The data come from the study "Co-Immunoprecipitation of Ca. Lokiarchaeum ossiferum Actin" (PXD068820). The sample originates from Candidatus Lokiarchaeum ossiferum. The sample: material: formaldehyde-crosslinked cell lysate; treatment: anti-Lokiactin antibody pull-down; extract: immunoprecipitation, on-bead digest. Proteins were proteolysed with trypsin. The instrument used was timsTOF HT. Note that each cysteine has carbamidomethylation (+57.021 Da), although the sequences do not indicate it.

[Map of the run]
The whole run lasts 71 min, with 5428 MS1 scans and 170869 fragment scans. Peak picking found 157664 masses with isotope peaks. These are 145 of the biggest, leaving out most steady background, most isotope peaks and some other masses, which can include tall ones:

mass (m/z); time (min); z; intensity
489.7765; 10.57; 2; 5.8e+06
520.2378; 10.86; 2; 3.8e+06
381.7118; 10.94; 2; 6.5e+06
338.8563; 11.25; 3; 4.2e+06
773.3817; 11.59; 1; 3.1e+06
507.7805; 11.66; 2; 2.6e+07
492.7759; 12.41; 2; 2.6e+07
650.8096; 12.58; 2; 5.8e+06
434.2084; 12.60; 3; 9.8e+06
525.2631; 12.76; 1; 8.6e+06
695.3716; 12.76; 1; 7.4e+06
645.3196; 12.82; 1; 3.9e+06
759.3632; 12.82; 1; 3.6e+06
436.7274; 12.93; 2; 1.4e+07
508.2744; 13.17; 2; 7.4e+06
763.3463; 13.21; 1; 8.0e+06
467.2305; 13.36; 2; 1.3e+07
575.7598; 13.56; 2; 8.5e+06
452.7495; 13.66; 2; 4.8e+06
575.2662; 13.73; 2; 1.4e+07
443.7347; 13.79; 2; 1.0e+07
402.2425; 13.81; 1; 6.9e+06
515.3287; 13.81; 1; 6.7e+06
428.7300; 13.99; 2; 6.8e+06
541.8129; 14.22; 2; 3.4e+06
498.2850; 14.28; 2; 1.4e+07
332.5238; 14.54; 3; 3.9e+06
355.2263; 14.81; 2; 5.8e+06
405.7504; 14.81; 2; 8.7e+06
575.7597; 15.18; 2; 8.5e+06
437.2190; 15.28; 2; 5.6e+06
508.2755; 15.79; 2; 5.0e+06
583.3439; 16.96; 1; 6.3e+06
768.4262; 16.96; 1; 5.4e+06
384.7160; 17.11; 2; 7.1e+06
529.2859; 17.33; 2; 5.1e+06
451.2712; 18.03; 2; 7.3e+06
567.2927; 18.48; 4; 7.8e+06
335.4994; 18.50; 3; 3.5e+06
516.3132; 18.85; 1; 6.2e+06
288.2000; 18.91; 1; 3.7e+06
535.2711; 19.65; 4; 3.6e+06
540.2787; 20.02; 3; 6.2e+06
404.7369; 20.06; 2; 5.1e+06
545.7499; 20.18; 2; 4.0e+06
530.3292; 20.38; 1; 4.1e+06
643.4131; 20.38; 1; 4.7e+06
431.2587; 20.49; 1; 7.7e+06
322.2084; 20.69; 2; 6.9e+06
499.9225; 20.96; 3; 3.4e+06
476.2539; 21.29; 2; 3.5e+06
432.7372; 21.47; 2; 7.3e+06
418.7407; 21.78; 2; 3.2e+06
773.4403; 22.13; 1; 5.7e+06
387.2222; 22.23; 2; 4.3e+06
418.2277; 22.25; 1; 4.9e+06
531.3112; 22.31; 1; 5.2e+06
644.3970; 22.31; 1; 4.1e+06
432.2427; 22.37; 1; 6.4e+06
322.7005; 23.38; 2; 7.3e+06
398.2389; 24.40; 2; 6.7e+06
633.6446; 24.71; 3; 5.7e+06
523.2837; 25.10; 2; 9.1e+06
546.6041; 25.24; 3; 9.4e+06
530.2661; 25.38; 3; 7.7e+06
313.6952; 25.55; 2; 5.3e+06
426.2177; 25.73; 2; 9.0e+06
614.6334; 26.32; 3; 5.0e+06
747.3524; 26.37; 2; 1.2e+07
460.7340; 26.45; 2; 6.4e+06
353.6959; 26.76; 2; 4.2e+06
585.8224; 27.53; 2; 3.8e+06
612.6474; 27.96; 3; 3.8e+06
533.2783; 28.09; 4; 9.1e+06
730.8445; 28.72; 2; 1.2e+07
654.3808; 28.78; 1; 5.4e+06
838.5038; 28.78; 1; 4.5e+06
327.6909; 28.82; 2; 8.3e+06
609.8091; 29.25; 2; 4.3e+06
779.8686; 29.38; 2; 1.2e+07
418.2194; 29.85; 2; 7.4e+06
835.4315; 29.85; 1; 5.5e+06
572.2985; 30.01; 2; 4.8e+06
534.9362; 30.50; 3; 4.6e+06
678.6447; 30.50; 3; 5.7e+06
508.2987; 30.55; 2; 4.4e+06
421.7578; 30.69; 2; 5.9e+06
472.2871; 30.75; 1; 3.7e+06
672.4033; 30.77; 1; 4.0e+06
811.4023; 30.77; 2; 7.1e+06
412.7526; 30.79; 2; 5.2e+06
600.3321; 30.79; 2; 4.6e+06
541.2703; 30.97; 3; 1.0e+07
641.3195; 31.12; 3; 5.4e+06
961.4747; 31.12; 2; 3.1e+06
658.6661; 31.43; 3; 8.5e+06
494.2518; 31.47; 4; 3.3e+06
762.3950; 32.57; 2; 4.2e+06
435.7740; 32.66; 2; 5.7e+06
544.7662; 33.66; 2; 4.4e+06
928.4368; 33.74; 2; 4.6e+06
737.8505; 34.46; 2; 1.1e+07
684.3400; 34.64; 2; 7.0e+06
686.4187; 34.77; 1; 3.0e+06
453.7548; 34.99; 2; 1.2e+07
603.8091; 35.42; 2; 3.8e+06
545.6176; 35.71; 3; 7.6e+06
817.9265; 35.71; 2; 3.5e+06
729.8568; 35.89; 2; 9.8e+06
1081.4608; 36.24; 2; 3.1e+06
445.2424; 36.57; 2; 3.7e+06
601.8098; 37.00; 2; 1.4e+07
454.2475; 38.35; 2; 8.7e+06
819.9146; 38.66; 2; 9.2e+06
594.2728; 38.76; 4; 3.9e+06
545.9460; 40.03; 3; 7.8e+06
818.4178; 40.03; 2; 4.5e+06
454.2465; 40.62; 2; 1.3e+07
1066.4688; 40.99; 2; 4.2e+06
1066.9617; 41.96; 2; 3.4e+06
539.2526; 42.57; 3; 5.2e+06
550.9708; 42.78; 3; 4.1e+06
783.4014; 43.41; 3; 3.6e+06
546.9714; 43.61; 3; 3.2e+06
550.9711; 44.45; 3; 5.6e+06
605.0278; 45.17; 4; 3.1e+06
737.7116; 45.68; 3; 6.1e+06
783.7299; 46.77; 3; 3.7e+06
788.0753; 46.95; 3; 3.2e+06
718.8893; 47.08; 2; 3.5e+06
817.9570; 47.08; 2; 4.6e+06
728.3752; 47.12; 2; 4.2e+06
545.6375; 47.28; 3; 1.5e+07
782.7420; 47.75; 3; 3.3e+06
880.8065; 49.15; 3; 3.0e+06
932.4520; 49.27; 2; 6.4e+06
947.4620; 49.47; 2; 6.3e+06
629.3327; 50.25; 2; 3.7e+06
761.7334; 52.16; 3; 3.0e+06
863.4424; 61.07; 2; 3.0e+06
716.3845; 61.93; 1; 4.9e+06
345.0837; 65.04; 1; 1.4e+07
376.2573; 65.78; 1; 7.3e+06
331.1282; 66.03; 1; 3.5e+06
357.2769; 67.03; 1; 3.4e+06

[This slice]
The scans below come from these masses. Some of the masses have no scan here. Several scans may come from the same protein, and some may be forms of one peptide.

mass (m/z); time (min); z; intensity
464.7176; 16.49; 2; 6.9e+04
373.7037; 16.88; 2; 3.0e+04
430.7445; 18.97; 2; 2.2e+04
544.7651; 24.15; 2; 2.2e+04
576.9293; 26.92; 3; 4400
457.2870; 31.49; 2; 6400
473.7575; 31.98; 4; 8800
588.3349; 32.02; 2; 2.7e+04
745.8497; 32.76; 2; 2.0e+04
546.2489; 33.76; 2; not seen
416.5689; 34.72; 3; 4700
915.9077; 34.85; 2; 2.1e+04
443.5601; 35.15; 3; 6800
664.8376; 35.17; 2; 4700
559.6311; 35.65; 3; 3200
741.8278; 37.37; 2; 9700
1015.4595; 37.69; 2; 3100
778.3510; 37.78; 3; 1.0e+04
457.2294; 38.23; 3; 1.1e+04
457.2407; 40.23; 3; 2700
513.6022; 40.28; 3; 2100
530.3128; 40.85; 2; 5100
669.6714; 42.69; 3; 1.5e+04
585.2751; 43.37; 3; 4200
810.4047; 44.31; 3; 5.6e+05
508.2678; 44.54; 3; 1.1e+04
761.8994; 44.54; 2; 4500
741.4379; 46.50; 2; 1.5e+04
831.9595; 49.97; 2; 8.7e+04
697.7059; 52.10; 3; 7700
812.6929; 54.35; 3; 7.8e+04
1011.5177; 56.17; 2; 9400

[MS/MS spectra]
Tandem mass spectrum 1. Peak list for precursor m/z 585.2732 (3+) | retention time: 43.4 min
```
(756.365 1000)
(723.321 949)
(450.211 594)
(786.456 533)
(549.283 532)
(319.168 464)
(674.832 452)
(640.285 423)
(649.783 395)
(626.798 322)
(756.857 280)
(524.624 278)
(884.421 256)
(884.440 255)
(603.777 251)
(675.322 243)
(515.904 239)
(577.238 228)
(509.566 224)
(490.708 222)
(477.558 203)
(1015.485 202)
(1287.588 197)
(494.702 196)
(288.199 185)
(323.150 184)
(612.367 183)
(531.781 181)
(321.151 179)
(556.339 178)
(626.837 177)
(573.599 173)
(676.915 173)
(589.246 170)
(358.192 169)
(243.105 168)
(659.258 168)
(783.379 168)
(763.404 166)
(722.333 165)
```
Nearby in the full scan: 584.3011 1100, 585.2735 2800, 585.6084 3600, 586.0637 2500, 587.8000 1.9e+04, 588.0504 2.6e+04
Ranked matches:
1. NQYPHVMTSFVMGSR (confidence 99%)
From: Butyrate:acetyl-CoA coenzyme A-transferase (NEF87_002049, A0ABY6HTJ0)
Peak labels: 319.168: y3 | 450.211: y4 | 549.283: y5 | 783.379: y7 | 884.421: y8 | 1015.485: y9 | 674.832: y12^2 | 756.365: y13^2 | 243.105: b2 | 640.285: b5 | 722.333: b6-NH3 | 1287.588: b11-NH3

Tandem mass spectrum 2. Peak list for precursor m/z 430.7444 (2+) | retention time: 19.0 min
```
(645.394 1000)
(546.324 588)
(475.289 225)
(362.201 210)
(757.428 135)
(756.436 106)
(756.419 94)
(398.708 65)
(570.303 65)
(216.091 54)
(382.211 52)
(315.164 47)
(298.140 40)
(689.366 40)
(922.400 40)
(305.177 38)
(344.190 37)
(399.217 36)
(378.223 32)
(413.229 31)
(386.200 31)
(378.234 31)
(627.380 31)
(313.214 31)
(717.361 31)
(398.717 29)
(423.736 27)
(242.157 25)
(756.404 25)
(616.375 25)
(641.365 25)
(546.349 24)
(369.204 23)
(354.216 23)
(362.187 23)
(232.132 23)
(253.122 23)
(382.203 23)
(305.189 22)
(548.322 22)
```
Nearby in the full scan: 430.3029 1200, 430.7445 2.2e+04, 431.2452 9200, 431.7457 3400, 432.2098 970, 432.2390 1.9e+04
Ranked matches:
1. SQVALGSAK (confidence 99%)
From: Elongation factor 2 (NEF87_001175, A0ABY6HN09)
Peak labels: 305.177: y3 | 362.201: y4 | 475.289: y5 | 546.324: y6 | 645.394: y7 | 315.164: b3 | 386.200: b4 | 344.190: y4-H2O | 627.380: y7-H2O | 756.419: y8-NH3 | 378.223: y8-H2O^2 | 298.140: b3-NH3

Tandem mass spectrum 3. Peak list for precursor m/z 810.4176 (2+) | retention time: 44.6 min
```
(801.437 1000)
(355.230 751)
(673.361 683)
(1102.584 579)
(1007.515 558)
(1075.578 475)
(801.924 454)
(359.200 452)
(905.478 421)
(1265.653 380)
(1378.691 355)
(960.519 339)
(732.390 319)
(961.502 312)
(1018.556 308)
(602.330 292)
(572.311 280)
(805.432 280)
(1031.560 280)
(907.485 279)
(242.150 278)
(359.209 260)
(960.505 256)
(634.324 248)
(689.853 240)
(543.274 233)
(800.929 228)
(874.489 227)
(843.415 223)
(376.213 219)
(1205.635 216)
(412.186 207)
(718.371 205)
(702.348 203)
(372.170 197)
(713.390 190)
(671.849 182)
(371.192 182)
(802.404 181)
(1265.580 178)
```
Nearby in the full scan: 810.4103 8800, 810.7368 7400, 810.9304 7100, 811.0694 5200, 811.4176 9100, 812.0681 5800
Ranked matches:
1. LQLEEFQDQITQK (confidence 90%)
From: RING-type domain-containing protein (NEF87_004086, A0ABY6HWA4)
Peak labels: 376.213: y3 | 732.390: y6 | 1007.515: y8 | 1265.580: y10 | 1378.691: y11 | 689.853: y11^2 | 242.150: b2 | 355.230: b3 | 843.415: y7-NH3 | 371.192: internal QLE

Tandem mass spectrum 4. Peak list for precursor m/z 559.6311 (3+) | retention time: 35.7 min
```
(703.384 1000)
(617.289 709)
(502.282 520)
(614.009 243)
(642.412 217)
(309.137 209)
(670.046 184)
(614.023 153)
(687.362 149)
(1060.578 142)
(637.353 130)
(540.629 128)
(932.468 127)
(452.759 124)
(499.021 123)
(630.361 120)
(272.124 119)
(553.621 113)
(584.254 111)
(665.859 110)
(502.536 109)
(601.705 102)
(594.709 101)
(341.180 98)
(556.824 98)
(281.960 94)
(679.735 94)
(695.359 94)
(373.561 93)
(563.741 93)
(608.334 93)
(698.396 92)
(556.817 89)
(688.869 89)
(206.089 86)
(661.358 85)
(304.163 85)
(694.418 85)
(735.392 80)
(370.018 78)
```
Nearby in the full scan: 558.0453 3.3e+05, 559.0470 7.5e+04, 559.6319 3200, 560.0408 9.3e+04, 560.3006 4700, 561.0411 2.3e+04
Ranked matches:
1. GDVFFRPIKPTDER (confidence 60%)
2. anything else (confidence 40%)
From: Butyrate:acetyl-CoA coenzyme A-transferase (NEF87_002049, A0ABY6HTJ0), if the peptide is right
Peak labels: 304.163: y2 | 617.289: y5 | 703.384: y11^2 | 502.282: y12^3 | 272.124: b3 | 687.362: b12^2 | 553.621: precursor-H2O^3

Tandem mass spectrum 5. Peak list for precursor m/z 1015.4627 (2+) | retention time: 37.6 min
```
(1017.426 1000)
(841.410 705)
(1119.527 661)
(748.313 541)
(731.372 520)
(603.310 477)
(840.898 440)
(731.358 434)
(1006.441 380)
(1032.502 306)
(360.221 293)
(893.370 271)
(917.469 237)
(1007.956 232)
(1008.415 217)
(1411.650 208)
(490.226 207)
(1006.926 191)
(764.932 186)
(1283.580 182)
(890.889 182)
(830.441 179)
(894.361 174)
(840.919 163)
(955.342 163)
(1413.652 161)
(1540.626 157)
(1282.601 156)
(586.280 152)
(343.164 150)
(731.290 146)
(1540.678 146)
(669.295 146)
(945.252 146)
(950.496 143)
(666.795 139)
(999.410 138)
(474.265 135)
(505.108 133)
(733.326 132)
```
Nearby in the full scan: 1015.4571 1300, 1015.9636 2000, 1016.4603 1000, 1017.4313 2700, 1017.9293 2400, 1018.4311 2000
Ranked matches:
1. LNDFEEYSDSVQENNVK (confidence 99%)
From: RING-type domain-containing protein (NEF87_004086, A0ABY6HWA4)
Peak labels: 360.221: y3 | 474.265: y4 | 603.310: y5 | 731.372: y6 | 830.441: y7 | 917.469: y8 | 1032.502: y9 | 1119.527: y10 | 1282.601: y11 | 1411.650: y12 | 1540.678: y13 | 343.164: b3 | 490.226: b4 | 748.313: b6 | 586.280: y5-NH3 | 731.290: b6-NH3 | 893.370: b7-H2O | 894.361: b7-NH3 | 1006.441: precursor-H2O^2 | 1006.926: precursor-NH3^2

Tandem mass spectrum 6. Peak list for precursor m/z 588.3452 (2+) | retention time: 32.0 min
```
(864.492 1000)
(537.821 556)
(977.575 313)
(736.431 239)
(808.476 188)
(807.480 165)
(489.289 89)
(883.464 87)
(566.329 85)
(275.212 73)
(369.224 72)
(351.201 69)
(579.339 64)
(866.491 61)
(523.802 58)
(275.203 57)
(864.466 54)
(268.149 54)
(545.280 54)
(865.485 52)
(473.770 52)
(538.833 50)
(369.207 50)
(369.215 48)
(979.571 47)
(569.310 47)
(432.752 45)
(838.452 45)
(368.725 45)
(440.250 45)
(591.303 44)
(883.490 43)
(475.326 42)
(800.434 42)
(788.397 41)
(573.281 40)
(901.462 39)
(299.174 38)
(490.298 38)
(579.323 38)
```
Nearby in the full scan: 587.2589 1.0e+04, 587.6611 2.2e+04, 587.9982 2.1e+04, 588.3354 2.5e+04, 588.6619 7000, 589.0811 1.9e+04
Ranked matches:
1. TPIGAFGGSLKK (confidence 99%)
From: 3-ketoacyl-CoA thiolase (NEF87_001581, A0ABY6HP46)
Peak labels: 275.212: y2 | 475.326: y4 | 736.431: y7 | 368.725: y7^2 | 807.480: y8 | 864.492: y9 | 432.752: y9^2 | 977.575: y10 | 489.289: y10^2 | 537.821: y11^2 | 369.215: b4 | 440.250: b5 | 788.397: b9 | 901.462: b10 | 351.201: b4-H2O | 569.310: b6-H2O | 883.464: b10-H2O | 579.339: precursor-H2O^2

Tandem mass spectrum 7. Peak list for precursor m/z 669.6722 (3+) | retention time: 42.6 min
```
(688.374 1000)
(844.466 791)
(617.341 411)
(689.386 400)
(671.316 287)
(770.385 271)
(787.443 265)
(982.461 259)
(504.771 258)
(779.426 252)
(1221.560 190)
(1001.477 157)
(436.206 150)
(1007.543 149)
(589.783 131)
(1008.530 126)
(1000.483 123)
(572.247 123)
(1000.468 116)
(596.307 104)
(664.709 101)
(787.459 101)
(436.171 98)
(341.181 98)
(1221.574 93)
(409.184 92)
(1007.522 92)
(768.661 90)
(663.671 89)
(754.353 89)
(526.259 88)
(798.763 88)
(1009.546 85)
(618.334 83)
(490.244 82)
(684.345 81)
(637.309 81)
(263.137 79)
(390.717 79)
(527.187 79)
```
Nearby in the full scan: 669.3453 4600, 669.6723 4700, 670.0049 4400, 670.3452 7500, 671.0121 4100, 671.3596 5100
Ranked matches:
1. GDVHYVVTEYGVAYLHGK (confidence 99%)
From: Butyrate:acetyl-CoA coenzyme A-transferase (NEF87_002049, A0ABY6HTJ0)
Peak labels: 617.341: y5 | 688.374: y6 | 787.443: y7 | 844.466: y8 | 1007.522: y9 | 409.184: b4 | 572.247: b5 | 671.316: b6 | 770.385: b7 | 1000.468: b9 | 982.461: b9-H2O | 663.671: precursor-H2O^3 | 263.137: internal YV

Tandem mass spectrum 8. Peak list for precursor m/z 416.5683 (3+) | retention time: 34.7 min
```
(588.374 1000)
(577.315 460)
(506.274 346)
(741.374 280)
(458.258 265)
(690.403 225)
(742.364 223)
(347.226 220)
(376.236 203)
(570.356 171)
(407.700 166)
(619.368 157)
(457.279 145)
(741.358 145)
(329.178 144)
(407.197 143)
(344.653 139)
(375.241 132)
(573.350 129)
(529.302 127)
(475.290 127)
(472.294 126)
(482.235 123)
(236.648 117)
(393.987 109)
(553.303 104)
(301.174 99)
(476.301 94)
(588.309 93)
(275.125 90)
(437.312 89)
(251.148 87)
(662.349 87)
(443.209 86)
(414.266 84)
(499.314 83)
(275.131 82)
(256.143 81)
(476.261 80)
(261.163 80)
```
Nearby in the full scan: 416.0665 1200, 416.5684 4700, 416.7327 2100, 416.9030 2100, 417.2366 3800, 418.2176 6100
Ranked matches:
1. HHALFIGPSIR (confidence 90%)
From: Butyrate:acetyl-CoA coenzyme A-transferase (NEF87_002049, A0ABY6HTJ0)
Peak labels: 375.241: y3 | 472.294: y4 | 236.648: y4^2 | 529.302: y5 | 275.125: b2 | 588.309: b5-H2O

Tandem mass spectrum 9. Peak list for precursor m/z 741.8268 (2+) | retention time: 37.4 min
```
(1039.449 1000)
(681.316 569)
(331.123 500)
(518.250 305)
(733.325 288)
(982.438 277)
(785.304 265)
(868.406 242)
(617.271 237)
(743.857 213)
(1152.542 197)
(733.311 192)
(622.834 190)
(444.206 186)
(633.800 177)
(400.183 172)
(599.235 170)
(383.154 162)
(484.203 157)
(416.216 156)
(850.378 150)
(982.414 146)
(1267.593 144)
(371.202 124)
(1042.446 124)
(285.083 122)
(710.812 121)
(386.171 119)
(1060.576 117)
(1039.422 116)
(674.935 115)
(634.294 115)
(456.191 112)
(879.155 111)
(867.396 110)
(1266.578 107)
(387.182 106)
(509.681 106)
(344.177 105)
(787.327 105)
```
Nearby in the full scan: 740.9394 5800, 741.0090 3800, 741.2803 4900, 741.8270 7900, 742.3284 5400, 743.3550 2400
Ranked matches:
1. SENLGDWYEQNK (confidence 99%)
From: Butyrate:acetyl-CoA coenzyme A-transferase (NEF87_002049, A0ABY6HTJ0)
Peak labels: 518.250: y4 | 681.316: y5 | 867.396: y6 | 982.438: y7 | 1039.449: y8 | 1152.542: y9 | 1266.578: y10 | 633.800: y10^2 | 331.123: b3 | 444.206: b4 | 371.202: y3-H2O | 850.378: y6-NH3 | 484.203: b5-NH3 | 599.235: b6-NH3 | 785.304: b7-NH3 | 416.216: a4 | 733.311: precursor-NH3^2 | 400.183: internal NLGD

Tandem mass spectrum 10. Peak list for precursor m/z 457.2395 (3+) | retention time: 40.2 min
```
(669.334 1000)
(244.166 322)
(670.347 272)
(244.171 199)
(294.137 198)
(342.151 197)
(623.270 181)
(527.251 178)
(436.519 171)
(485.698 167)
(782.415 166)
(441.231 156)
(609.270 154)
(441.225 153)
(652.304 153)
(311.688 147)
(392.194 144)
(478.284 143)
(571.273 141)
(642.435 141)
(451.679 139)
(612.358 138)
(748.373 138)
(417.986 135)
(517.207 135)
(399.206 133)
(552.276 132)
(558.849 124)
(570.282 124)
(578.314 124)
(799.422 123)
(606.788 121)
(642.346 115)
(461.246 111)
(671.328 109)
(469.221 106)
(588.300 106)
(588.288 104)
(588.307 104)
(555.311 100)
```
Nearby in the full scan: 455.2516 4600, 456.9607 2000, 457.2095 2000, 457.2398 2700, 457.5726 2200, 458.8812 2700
Ranked matches:
1. GFHVLDIQTDPK (confidence 90%)
From: 3D-(3,5/4)-trihydroxycyclohexane-1,2-dione hydrolase (NEF87_000446, A0ABY6HNN1)
Peak labels: 244.166: y2 | 588.300: y5 | 342.151: b3 | 441.225: b4 | 669.334: b6 | 782.415: b7 | 570.282: y5-H2O | 571.273: y5-NH3

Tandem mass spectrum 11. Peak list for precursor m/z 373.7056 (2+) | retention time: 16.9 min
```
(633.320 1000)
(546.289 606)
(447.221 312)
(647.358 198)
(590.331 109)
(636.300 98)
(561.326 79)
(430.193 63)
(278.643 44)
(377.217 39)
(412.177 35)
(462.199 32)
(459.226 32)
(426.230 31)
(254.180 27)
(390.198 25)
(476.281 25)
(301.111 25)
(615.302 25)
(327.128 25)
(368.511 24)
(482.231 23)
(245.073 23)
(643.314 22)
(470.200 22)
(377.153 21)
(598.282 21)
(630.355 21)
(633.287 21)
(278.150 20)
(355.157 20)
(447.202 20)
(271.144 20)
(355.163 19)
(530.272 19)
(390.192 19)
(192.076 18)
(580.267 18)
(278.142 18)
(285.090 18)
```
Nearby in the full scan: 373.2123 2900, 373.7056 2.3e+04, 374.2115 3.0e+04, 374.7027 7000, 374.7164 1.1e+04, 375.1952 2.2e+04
Ranked matches:
1. LSVGNEK (confidence 95%)
From: Elongation factor 2 (NEF87_001175, A0ABY6HN09)
Peak labels: 390.198: y3 | 447.221: y4 | 546.289: y5 | 633.320: y6 | 430.193: y4-NH3 | 615.302: y6-H2O

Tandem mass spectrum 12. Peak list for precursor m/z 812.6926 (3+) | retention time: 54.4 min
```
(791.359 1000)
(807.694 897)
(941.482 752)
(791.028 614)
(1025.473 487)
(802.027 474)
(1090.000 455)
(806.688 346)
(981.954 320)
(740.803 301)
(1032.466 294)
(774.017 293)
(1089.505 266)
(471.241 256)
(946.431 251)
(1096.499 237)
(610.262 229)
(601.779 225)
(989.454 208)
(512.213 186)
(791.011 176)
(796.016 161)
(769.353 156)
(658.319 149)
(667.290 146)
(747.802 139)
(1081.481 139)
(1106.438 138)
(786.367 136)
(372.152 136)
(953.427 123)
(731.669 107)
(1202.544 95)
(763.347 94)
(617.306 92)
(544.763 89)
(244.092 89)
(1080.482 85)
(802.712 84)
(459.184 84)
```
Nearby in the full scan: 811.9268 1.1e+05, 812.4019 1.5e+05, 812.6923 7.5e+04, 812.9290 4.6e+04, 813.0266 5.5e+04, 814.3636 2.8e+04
Ranked matches: unknown

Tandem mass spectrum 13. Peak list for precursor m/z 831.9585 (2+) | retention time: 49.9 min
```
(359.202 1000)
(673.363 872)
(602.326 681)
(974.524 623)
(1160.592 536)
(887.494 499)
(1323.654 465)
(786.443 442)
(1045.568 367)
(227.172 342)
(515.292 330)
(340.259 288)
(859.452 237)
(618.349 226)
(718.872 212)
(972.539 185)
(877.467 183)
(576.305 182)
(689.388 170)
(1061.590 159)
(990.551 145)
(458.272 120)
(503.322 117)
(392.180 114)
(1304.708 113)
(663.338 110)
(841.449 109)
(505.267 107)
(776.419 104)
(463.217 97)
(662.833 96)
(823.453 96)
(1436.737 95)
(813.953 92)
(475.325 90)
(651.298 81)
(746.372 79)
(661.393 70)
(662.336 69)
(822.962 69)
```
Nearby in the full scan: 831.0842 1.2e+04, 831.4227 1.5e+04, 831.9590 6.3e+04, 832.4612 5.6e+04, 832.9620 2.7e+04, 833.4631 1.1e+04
Ranked matches: no reliable match

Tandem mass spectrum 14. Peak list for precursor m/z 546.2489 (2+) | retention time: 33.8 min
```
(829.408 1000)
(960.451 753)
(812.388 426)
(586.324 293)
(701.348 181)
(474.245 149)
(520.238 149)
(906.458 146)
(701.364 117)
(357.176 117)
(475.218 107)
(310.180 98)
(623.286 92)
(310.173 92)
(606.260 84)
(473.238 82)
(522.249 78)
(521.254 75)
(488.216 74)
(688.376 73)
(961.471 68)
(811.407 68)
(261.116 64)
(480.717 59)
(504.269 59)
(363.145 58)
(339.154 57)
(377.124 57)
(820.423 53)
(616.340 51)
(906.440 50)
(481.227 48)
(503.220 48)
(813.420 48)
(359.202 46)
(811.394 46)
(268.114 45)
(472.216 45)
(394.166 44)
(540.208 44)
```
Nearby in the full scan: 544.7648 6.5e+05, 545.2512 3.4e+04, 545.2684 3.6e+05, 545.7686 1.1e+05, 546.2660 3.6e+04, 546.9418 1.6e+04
Ranked matches:
1. MMQDLYYK (confidence 99%)
From: Butyrate:acetyl-CoA coenzyme A-transferase (NEF87_002049, A0ABY6HTJ0)
Peak labels: 310.173: y2 | 473.238: y3 | 586.324: y4 | 701.348: y5 | 829.408: y6 | 960.451: y7 | 811.394: y6-H2O | 812.388: y6-NH3 | 472.216: y7-NH3^2 | 357.176: internal QDL | 488.216: internal MQDL | 520.238: internal QDLY

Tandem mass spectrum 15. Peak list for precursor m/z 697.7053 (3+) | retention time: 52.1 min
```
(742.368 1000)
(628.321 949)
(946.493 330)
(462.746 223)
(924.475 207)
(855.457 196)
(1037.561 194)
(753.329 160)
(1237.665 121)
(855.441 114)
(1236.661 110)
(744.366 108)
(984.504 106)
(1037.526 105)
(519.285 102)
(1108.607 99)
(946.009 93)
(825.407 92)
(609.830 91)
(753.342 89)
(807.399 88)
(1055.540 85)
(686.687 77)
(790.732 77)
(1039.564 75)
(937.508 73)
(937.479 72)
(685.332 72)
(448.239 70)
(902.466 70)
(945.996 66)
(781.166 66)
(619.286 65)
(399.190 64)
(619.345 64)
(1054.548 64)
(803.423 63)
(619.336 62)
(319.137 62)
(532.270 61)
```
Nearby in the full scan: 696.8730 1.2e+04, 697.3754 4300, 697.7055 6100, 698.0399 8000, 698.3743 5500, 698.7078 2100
Ranked matches:
1. TVTDVAHTVIAQINPQMPR (confidence 90%)
From: Butyrate:acetyl-CoA coenzyme A-transferase (NEF87_002049, A0ABY6HTJ0)
Peak labels: 628.321: y5 | 742.368: y6 | 855.457: y7 | 1054.548: y9 | 945.996: y17^2 | 825.407: b8 | 924.475: b9 | 462.746: b9^2 | 1037.561: b10 | 519.285: b10^2 | 1108.607: b11 | 1236.661: b12 | 1037.526: y9-NH3 | 937.479: y17-NH3^2 | 399.190: b4-H2O | 807.399: b8-H2O | 609.830: b12-H2O^2 | 1237.665: b12 isotope

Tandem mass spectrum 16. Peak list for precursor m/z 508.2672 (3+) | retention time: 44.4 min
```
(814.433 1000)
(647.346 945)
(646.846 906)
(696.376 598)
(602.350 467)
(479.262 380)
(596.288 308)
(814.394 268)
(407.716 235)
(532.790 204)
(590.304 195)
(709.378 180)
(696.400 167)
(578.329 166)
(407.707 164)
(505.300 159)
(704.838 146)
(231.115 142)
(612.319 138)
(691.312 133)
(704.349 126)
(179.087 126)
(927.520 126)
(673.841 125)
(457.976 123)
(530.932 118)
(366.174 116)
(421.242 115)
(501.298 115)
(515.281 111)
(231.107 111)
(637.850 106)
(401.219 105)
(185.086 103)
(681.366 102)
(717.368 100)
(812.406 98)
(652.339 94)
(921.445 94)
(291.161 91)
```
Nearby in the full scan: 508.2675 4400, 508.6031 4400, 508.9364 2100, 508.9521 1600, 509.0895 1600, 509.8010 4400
Ranked matches:
1. MVIDHLPDPITGSK (confidence 99%)
From: Elongation factor 2 (NEF87_001175, A0ABY6HN09)
Peak labels: 291.161: y3 | 505.300: y5 | 602.350: y6 | 717.368: y7 | 814.433: y8 | 407.716: y8^2 | 927.520: y9 | 532.790: y10^2 | 590.304: y11^2 | 646.846: y12^2 | 696.376: y13^2 | 231.115: b2 | 596.288: b5 | 709.378: b6 | 921.445: b8 | 637.850: y12-H2O^2 | 479.262: internal IDHL | 647.346: y12^2 isotope

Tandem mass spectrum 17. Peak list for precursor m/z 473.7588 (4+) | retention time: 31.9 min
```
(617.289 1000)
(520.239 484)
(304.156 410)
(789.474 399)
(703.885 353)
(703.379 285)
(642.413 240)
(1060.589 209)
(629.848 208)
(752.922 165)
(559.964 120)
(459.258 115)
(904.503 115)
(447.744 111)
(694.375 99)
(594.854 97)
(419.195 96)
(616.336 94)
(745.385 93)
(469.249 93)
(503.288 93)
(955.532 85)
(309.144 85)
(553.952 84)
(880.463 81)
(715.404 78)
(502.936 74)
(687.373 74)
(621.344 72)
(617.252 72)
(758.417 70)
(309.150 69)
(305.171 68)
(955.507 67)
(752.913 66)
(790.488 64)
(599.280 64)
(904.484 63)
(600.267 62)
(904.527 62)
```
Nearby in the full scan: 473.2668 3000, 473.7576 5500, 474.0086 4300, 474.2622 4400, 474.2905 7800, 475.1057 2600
Ranked matches:
1. SKGDVFFRPIKPTDER (confidence 99%)
From: Butyrate:acetyl-CoA coenzyme A-transferase (NEF87_002049, A0ABY6HTJ0)
Peak labels: 304.156: y2 | 419.195: y3 | 520.239: y4 | 617.289: y5 | 309.150: y5^2 | 745.385: y6 | 955.532: y8 | 629.848: y10^2 | 703.379: y11^2 | 752.913: y12^2 | 469.249: b8^2 | 599.280: y5-H2O | 600.267: y5-NH3 | 621.344: y10-NH3^2 | 694.375: y11-H2O^2 | 703.885: y11^2 isotope

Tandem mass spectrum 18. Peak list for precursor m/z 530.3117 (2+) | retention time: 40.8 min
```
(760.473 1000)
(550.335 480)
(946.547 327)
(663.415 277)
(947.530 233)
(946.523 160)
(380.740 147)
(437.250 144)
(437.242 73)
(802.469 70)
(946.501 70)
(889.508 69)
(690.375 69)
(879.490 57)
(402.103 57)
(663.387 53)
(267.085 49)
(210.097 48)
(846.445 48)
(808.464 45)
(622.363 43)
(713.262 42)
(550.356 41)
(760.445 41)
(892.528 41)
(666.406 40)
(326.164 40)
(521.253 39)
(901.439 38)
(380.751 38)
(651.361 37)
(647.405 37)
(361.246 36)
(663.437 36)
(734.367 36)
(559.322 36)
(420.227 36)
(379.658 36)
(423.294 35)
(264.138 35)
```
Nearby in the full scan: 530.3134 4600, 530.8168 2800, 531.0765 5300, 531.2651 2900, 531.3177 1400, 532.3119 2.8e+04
Ranked matches:
1. IGEPIIVYR (confidence 99%)
From: Elongation factor 2 (NEF87_001175, A0ABY6HN09)
Peak labels: 437.250: y3 | 550.335: y4 | 663.415: y5 | 760.473: y6 | 380.740: y6^2 | 889.508: y7 | 946.547: y8 | 420.227: y3-NH3 | 423.294: internal PIIV

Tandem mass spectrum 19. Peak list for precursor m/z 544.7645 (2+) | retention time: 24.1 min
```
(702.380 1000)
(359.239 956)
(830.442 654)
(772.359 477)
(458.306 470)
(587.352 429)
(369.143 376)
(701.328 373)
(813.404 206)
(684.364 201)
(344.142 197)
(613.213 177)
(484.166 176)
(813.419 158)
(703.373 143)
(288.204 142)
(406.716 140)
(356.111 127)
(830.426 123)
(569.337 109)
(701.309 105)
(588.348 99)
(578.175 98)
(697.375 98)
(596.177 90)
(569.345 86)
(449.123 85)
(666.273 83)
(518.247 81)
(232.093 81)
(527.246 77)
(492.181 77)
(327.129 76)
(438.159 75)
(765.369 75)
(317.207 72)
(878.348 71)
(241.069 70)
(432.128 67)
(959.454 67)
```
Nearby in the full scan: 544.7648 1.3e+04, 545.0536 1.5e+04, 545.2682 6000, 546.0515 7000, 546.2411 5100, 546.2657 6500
Ranked matches:
1. EEQDEVALR (confidence 99%)
From: 3-ketoacyl-CoA thiolase (NEF87_001581, A0ABY6HP46)
Peak labels: 288.204: y2 | 359.239: y3 | 458.306: y4 | 587.352: y5 | 702.380: y6 | 830.442: y7 | 569.337: y5-H2O | 684.364: y6-H2O | 813.404: y7-NH3 | 406.716: y7-H2O^2 | 369.143: b3-H2O | 484.166: b4-H2O | 613.213: b5-H2O

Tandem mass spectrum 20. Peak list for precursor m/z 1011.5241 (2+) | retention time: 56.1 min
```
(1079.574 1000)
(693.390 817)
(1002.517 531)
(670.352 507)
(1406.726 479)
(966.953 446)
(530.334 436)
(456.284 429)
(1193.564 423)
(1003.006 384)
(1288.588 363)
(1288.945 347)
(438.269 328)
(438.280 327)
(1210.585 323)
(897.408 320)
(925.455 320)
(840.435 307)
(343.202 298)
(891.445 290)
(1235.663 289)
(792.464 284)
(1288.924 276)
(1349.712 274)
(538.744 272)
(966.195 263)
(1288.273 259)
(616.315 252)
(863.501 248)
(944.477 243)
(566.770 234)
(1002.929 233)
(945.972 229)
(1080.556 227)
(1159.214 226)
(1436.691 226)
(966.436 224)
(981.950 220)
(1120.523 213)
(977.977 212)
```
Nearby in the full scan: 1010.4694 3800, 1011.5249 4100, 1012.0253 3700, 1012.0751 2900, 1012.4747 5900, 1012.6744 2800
Ranked matches:
1. GLATLCGGGGVSEAVYLERL (confidence 99%)
From: 3-ketoacyl-CoA thiolase (NEF87_001581, A0ABY6HP46)
Peak labels: 530.334: y4 | 693.390: y5 | 792.464: y6 | 863.501: y7 | 1079.574: y9 | 1235.663: y11 | 1349.712: y13 | 1406.726: y14 | 840.435: y16^2 | 343.202: b4 | 456.284: b5 | 616.315: b6 | 945.972: b19^2 | 438.269: b5-H2O | 925.455: b11-H2O | 1002.517: precursor-H2O^2 | 1003.006: precursor-NH3^2

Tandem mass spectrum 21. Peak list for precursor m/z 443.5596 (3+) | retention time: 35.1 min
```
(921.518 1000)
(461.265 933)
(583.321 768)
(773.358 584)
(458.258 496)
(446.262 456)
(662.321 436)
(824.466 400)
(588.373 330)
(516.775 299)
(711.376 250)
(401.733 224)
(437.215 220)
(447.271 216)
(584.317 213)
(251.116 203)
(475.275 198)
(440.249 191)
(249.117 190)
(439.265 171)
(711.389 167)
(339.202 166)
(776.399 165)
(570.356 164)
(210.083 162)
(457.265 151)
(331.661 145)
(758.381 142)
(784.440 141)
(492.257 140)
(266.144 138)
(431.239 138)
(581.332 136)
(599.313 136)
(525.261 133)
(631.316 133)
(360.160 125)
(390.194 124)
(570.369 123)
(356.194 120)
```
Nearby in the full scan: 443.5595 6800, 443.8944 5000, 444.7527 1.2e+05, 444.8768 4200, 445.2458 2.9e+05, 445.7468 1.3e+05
Ranked matches:
1. MFEPIQHADIK (confidence 99%)
From: Elongation factor 2 (NEF87_001175, A0ABY6HN09)
Peak labels: 446.262: y4 | 583.321: y5 | 711.376: y6 | 356.194: y6^2 | 824.466: y7 | 921.518: y8 | 461.265: y8^2 | 599.313: y10^2 | 516.775: y9-H2O^2 | 339.202: internal PIQ | 437.215: internal HADI

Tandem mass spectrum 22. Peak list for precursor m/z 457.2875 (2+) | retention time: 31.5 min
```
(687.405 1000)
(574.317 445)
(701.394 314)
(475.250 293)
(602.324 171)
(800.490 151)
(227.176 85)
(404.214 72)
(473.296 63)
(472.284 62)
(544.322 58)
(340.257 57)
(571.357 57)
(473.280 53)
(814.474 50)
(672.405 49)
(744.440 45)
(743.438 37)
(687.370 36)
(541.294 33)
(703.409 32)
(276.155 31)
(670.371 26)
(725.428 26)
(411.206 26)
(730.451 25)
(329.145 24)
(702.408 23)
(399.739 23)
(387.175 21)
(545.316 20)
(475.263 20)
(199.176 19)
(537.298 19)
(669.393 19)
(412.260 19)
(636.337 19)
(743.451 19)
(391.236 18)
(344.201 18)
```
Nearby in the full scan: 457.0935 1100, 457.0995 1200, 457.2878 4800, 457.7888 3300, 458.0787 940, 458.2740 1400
Ranked matches:
1. LIIVAQEK (confidence 95%)
From: Butyrate:acetyl-CoA coenzyme A-transferase (NEF87_002049, A0ABY6HTJ0)
Peak labels: 276.155: y2 | 404.214: y3 | 475.250: y4 | 574.317: y5 | 687.405: y6 | 344.201: y6^2 | 800.490: y7 | 227.176: b2 | 340.257: b3 | 669.393: y6-H2O | 670.371: y6-NH3 | 329.145: internal AQE

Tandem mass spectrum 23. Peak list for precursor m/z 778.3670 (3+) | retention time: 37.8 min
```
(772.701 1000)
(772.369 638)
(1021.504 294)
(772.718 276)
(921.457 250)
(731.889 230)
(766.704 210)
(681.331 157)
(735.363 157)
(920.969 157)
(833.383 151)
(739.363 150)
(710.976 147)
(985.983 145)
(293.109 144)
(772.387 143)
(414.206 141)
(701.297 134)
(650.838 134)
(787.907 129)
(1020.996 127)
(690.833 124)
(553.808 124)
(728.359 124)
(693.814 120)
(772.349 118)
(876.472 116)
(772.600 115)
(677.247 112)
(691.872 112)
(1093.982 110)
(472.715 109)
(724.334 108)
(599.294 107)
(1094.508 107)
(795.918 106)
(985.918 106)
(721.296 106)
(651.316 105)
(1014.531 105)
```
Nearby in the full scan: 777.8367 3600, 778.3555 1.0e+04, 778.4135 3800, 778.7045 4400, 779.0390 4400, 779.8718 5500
Ranked matches:
1. EYAESYENKDDIPRFESIK (confidence 60%)
2. anything else (confidence 40%)
From: Elongation factor 2 (NEF87_001175, A0ABY6HN09), if the peptide is right
Peak labels: 795.918: y13^2 | 920.969: y15^2 | 1020.996: y17^2 | 293.109: b2 | 1093.982: b18^2 | 772.369: precursor-H2O^3 | 772.701: precursor-NH3^3 | 1021.504: y17^2 isotope

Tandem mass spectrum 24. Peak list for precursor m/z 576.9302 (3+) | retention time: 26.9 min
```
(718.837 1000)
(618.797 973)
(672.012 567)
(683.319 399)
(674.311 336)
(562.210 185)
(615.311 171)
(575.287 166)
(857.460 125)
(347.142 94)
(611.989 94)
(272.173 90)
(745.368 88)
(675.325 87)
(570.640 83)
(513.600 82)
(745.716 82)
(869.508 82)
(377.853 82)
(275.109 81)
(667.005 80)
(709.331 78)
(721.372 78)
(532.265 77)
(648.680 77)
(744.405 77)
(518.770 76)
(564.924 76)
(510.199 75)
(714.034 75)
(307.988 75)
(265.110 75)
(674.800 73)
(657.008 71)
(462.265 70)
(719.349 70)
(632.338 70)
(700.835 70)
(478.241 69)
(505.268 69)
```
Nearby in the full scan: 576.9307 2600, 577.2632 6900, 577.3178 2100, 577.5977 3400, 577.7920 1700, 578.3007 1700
Ranked matches:
1. EYAESYENKDDIPR (confidence 99%)
From: Elongation factor 2 (NEF87_001175, A0ABY6HN09)
Peak labels: 272.173: y2 | 615.311: y5 | 575.287: y9^2 | 618.797: y10^2 | 683.319: y11^2 | 718.837: y12^2 | 674.311: y11-H2O^2 | 674.800: y11-NH3^2 | 562.210: b5-H2O

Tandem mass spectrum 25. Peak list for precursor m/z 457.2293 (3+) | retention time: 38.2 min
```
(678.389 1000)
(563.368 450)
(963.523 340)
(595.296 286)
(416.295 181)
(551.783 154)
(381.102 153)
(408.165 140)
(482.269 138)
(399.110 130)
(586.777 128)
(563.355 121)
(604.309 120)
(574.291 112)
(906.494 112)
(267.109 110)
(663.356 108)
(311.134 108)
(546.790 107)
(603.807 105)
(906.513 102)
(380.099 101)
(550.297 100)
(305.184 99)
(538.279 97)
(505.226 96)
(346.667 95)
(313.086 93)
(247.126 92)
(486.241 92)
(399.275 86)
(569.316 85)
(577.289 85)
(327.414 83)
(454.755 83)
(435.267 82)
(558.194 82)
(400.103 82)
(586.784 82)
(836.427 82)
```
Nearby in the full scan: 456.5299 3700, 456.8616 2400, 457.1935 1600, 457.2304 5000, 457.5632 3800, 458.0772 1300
Ranked matches:
1. YNEGDIDFLRK (confidence 99%)
From: Elongation factor 2 (NEF87_001175, A0ABY6HN09)
Peak labels: 416.295: y3 | 563.368: y4 | 678.389: y5 | 906.513: y7 | 963.523: y8 | 482.269: y8^2 | 546.790: y9^2 | 603.807: y10^2 | 399.275: y3-NH3 | 538.279: y9-NH3^2 | 595.296: y10-NH3^2 | 604.309: y10^2 isotope

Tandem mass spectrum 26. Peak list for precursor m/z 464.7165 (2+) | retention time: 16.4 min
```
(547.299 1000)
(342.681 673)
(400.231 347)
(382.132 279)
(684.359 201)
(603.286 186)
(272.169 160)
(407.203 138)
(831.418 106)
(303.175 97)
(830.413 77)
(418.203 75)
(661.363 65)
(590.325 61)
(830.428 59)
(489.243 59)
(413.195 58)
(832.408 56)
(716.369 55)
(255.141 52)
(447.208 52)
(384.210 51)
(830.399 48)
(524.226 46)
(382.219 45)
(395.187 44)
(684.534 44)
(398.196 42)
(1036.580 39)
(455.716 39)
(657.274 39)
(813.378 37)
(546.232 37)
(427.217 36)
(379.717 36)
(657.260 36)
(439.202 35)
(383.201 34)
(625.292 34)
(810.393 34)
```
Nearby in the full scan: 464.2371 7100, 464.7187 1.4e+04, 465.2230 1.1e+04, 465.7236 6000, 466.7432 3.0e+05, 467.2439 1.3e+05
Ranked matches:
1. DEHFQPR (confidence 99%)
From: 3-ketoacyl-CoA thiolase (NEF87_001581, A0ABY6HP46)
Peak labels: 272.169: y2 | 400.231: y3 | 547.299: y4 | 684.359: y5 | 342.681: y5^2 | 407.203: y6^2 | 382.132: b3 | 657.260: b5 | 255.141: y2-NH3 | 382.219: y3-H2O | 383.201: y3-NH3 | 398.196: y6-H2O^2 | 455.716: precursor-H2O^2 | 413.195: internal HFQ

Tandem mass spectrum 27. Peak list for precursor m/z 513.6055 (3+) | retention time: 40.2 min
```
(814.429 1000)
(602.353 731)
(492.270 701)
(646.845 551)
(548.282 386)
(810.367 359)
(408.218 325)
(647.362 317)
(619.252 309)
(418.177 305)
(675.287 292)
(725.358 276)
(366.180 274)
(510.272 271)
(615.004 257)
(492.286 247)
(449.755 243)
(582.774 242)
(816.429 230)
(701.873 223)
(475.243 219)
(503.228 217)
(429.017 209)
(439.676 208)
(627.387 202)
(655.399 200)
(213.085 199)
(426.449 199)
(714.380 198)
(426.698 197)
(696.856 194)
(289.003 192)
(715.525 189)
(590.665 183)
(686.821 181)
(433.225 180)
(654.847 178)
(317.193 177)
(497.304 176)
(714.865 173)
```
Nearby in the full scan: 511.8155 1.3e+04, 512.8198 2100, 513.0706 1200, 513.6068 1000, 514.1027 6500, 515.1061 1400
Against scan 16, this peptide measures about 16.01 Da heavier. The peaks in common include that scan's y6, y8 and y12^2.
Ranked matches:
1. M[Oxidation]VIDHLPDPITGSK (confidence 90%)
From: Elongation factor 2 (NEF87_001175, A0ABY6HN09)
Peak labels: 602.353: y6 | 814.429: y8 | 646.845: y12^2 | 725.358: b6 | 696.856: b13^2 | 548.282: b5-CH4SO | 492.270: precursor-CH4SO^3

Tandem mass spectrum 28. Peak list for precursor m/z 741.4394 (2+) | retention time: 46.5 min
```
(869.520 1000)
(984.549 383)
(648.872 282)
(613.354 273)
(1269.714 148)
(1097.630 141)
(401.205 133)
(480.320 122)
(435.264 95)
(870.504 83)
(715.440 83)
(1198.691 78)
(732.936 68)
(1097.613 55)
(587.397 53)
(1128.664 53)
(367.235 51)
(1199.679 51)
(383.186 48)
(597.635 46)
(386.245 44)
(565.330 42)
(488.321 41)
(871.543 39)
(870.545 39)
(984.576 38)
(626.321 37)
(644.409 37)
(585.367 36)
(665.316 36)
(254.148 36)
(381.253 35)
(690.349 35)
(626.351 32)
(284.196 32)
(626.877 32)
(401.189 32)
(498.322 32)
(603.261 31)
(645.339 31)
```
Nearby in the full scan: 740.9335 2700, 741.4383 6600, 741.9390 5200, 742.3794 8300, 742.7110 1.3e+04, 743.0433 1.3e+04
Ranked matches:
1. IVATLDPGAGVVITR (confidence 99%)
From: Butyrate:acetyl-CoA coenzyme A-transferase (NEF87_002049, A0ABY6HTJ0)
Peak labels: 488.321: y4 | 587.397: y5 | 644.409: y6 | 715.440: y7 | 869.520: y9 | 435.264: y9^2 | 984.549: y10 | 1097.630: y11 | 1198.691: y12 | 1269.714: y13 | 284.196: b3 | 498.322: b5 | 613.354: b6 | 626.351: y13-H2O^2 | 367.235: b4-H2O | 480.320: b5-H2O | 732.936: precursor-NH3^2 | 401.205: internal ATLD

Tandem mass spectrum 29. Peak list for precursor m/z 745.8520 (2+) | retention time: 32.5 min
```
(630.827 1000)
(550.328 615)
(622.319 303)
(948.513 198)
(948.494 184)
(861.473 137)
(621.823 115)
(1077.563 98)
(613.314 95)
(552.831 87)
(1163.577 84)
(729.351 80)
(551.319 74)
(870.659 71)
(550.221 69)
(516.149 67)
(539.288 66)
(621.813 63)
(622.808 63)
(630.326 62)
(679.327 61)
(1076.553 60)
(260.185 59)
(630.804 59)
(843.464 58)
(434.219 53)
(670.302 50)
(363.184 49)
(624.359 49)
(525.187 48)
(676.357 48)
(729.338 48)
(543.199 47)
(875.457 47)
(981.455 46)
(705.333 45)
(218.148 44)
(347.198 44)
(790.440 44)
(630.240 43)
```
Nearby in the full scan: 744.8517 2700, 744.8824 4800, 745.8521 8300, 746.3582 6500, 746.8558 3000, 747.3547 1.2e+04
Ranked matches:
1. DDPSQSTNVLSEAK (confidence 75%)
2. anything else (confidence 25%)
Peak labels: 218.148: y2 | 347.198: y3 | 434.219: y4 | 861.473: y8 | 948.494: y9 | 1076.553: y10 | 1163.577: y11 | 630.827: y12^2 | 543.199: b5 | 630.240: b6 | 843.464: y8-H2O | 621.823: y12-H2O^2 | 622.319: y12-NH3^2 | 679.327: y13-H2O^2 | 525.187: b5-H2O

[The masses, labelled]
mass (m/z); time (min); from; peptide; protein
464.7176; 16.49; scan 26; DEHFQPR; 3-ketoacyl-CoA thiolase (A0ABY6HP46)
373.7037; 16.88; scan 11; LSVGNEK; Elongation factor 2 (A0ABY6HN09)
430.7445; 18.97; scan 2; SQVALGSAK; Elongation factor 2 (A0ABY6HN09)
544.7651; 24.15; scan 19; EEQDEVALR; 3-ketoacyl-CoA thiolase (A0ABY6HP46)
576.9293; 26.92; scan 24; EYAESYENKDDIPR; Elongation factor 2 (A0ABY6HN09)
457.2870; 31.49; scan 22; LIIVAQEK; Butyrate:acetyl-CoA coenzyme A-transferase (A0ABY6HTJ0)
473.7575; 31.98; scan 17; SKGDVFFRPIKPTDER; Butyrate:acetyl-CoA coenzyme A-transferase (A0ABY6HTJ0)
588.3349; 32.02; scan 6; TPIGAFGGSLKK; 3-ketoacyl-CoA thiolase (A0ABY6HP46)
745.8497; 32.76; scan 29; DDPSQSTNVLSEAK (uncertain); -
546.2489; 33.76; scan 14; MMQDLYYK; Butyrate:acetyl-CoA coenzyme A-transferase (A0ABY6HTJ0)
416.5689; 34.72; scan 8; HHALFIGPSIR; Butyrate:acetyl-CoA coenzyme A-transferase (A0ABY6HTJ0)
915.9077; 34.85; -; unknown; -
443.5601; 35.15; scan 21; MFEPIQHADIK; Elongation factor 2 (A0ABY6HN09)
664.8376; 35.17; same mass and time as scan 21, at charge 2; MFEPIQHADIK; Elongation factor 2 (A0ABY6HN09)
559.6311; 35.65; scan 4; GDVFFRPIKPTDER (uncertain); Butyrate:acetyl-CoA coenzyme A-transferase (A0ABY6HTJ0), if the peptide is right
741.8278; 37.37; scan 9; SENLGDWYEQNK; Butyrate:acetyl-CoA coenzyme A-transferase (A0ABY6HTJ0)
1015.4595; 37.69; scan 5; LNDFEEYSDSVQENNVK; RING-type domain-containing protein (A0ABY6HWA4)
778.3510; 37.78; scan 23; EYAESYENKDDIPRFESIK (uncertain); Elongation factor 2 (A0ABY6HN09), if the peptide is right
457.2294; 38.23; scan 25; YNEGDIDFLRK; Elongation factor 2 (A0ABY6HN09)
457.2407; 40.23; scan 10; GFHVLDIQTDPK; 3D-(3,5/4)-trihydroxycyclohexane-1,2-dione hydrolase (A0ABY6HNN1)
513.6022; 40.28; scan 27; M[Oxidation]VIDHLPDPITGSK; Elongation factor 2 (A0ABY6HN09)
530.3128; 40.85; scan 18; IGEPIIVYR; Elongation factor 2 (A0ABY6HN09)
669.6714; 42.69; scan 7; GDVHYVVTEYGVAYLHGK; Butyrate:acetyl-CoA coenzyme A-transferase (A0ABY6HTJ0)
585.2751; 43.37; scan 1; NQYPHVMTSFVMGSR; Butyrate:acetyl-CoA coenzyme A-transferase (A0ABY6HTJ0)
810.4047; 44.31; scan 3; LQLEEFQDQITQK; RING-type domain-containing protein (A0ABY6HWA4)
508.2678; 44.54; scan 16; MVIDHLPDPITGSK; Elongation factor 2 (A0ABY6HN09)
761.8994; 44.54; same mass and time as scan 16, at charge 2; MVIDHLPDPITGSK; Elongation factor 2 (A0ABY6HN09)
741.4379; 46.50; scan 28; IVATLDPGAGVVITR; Butyrate:acetyl-CoA coenzyme A-transferase (A0ABY6HTJ0)
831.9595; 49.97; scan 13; unknown; -
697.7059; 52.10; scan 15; TVTDVAHTVIAQINPQMPR; Butyrate:acetyl-CoA coenzyme A-transferase (A0ABY6HTJ0)
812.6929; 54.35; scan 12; unknown; -
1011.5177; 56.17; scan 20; GLATLCGGGGVSEAVYLERL; 3-ketoacyl-CoA thiolase (A0ABY6HP46)

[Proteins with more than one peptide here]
- Scans 1, 7, 8, 9, 14, 15, 17, 22 and 28: 9 peptides of Butyrate:acetyl-CoA coenzyme A-transferase (NEF87_002049, A0ABY6HTJ0). These scans cover residues 6-17, 86-96, 152-170, 267-281, 375-407, 467-490 and 576-583 of its 642 residues. Scan 4 may belong here too.
- Scans 2, 11, 16, 18, 21, 24, 25 and 27: 7 peptides of Elongation factor 2 (NEF87_001175, A0ABY6HN09). These scans cover residues 141-147, 203-211, 235-245, 256-269, 382-395, 472-480 and 635-645 of its 750 residues. Scan 23 may belong here too.
- Scans 3 and 5: 2 peptides of RING-type domain-containing protein (NEF87_004086, A0ABY6HWA4). These scans cover residues 304-316 and 378-394 of its 646 residues.
- Scans 6, 19, 20 and 26: 4 peptides of 3-ketoacyl-CoA thiolase (NEF87_001581, A0ABY6HP46). These scans cover residues 81-92, 257-265, 301-307 and 459-478 of its 478 residues.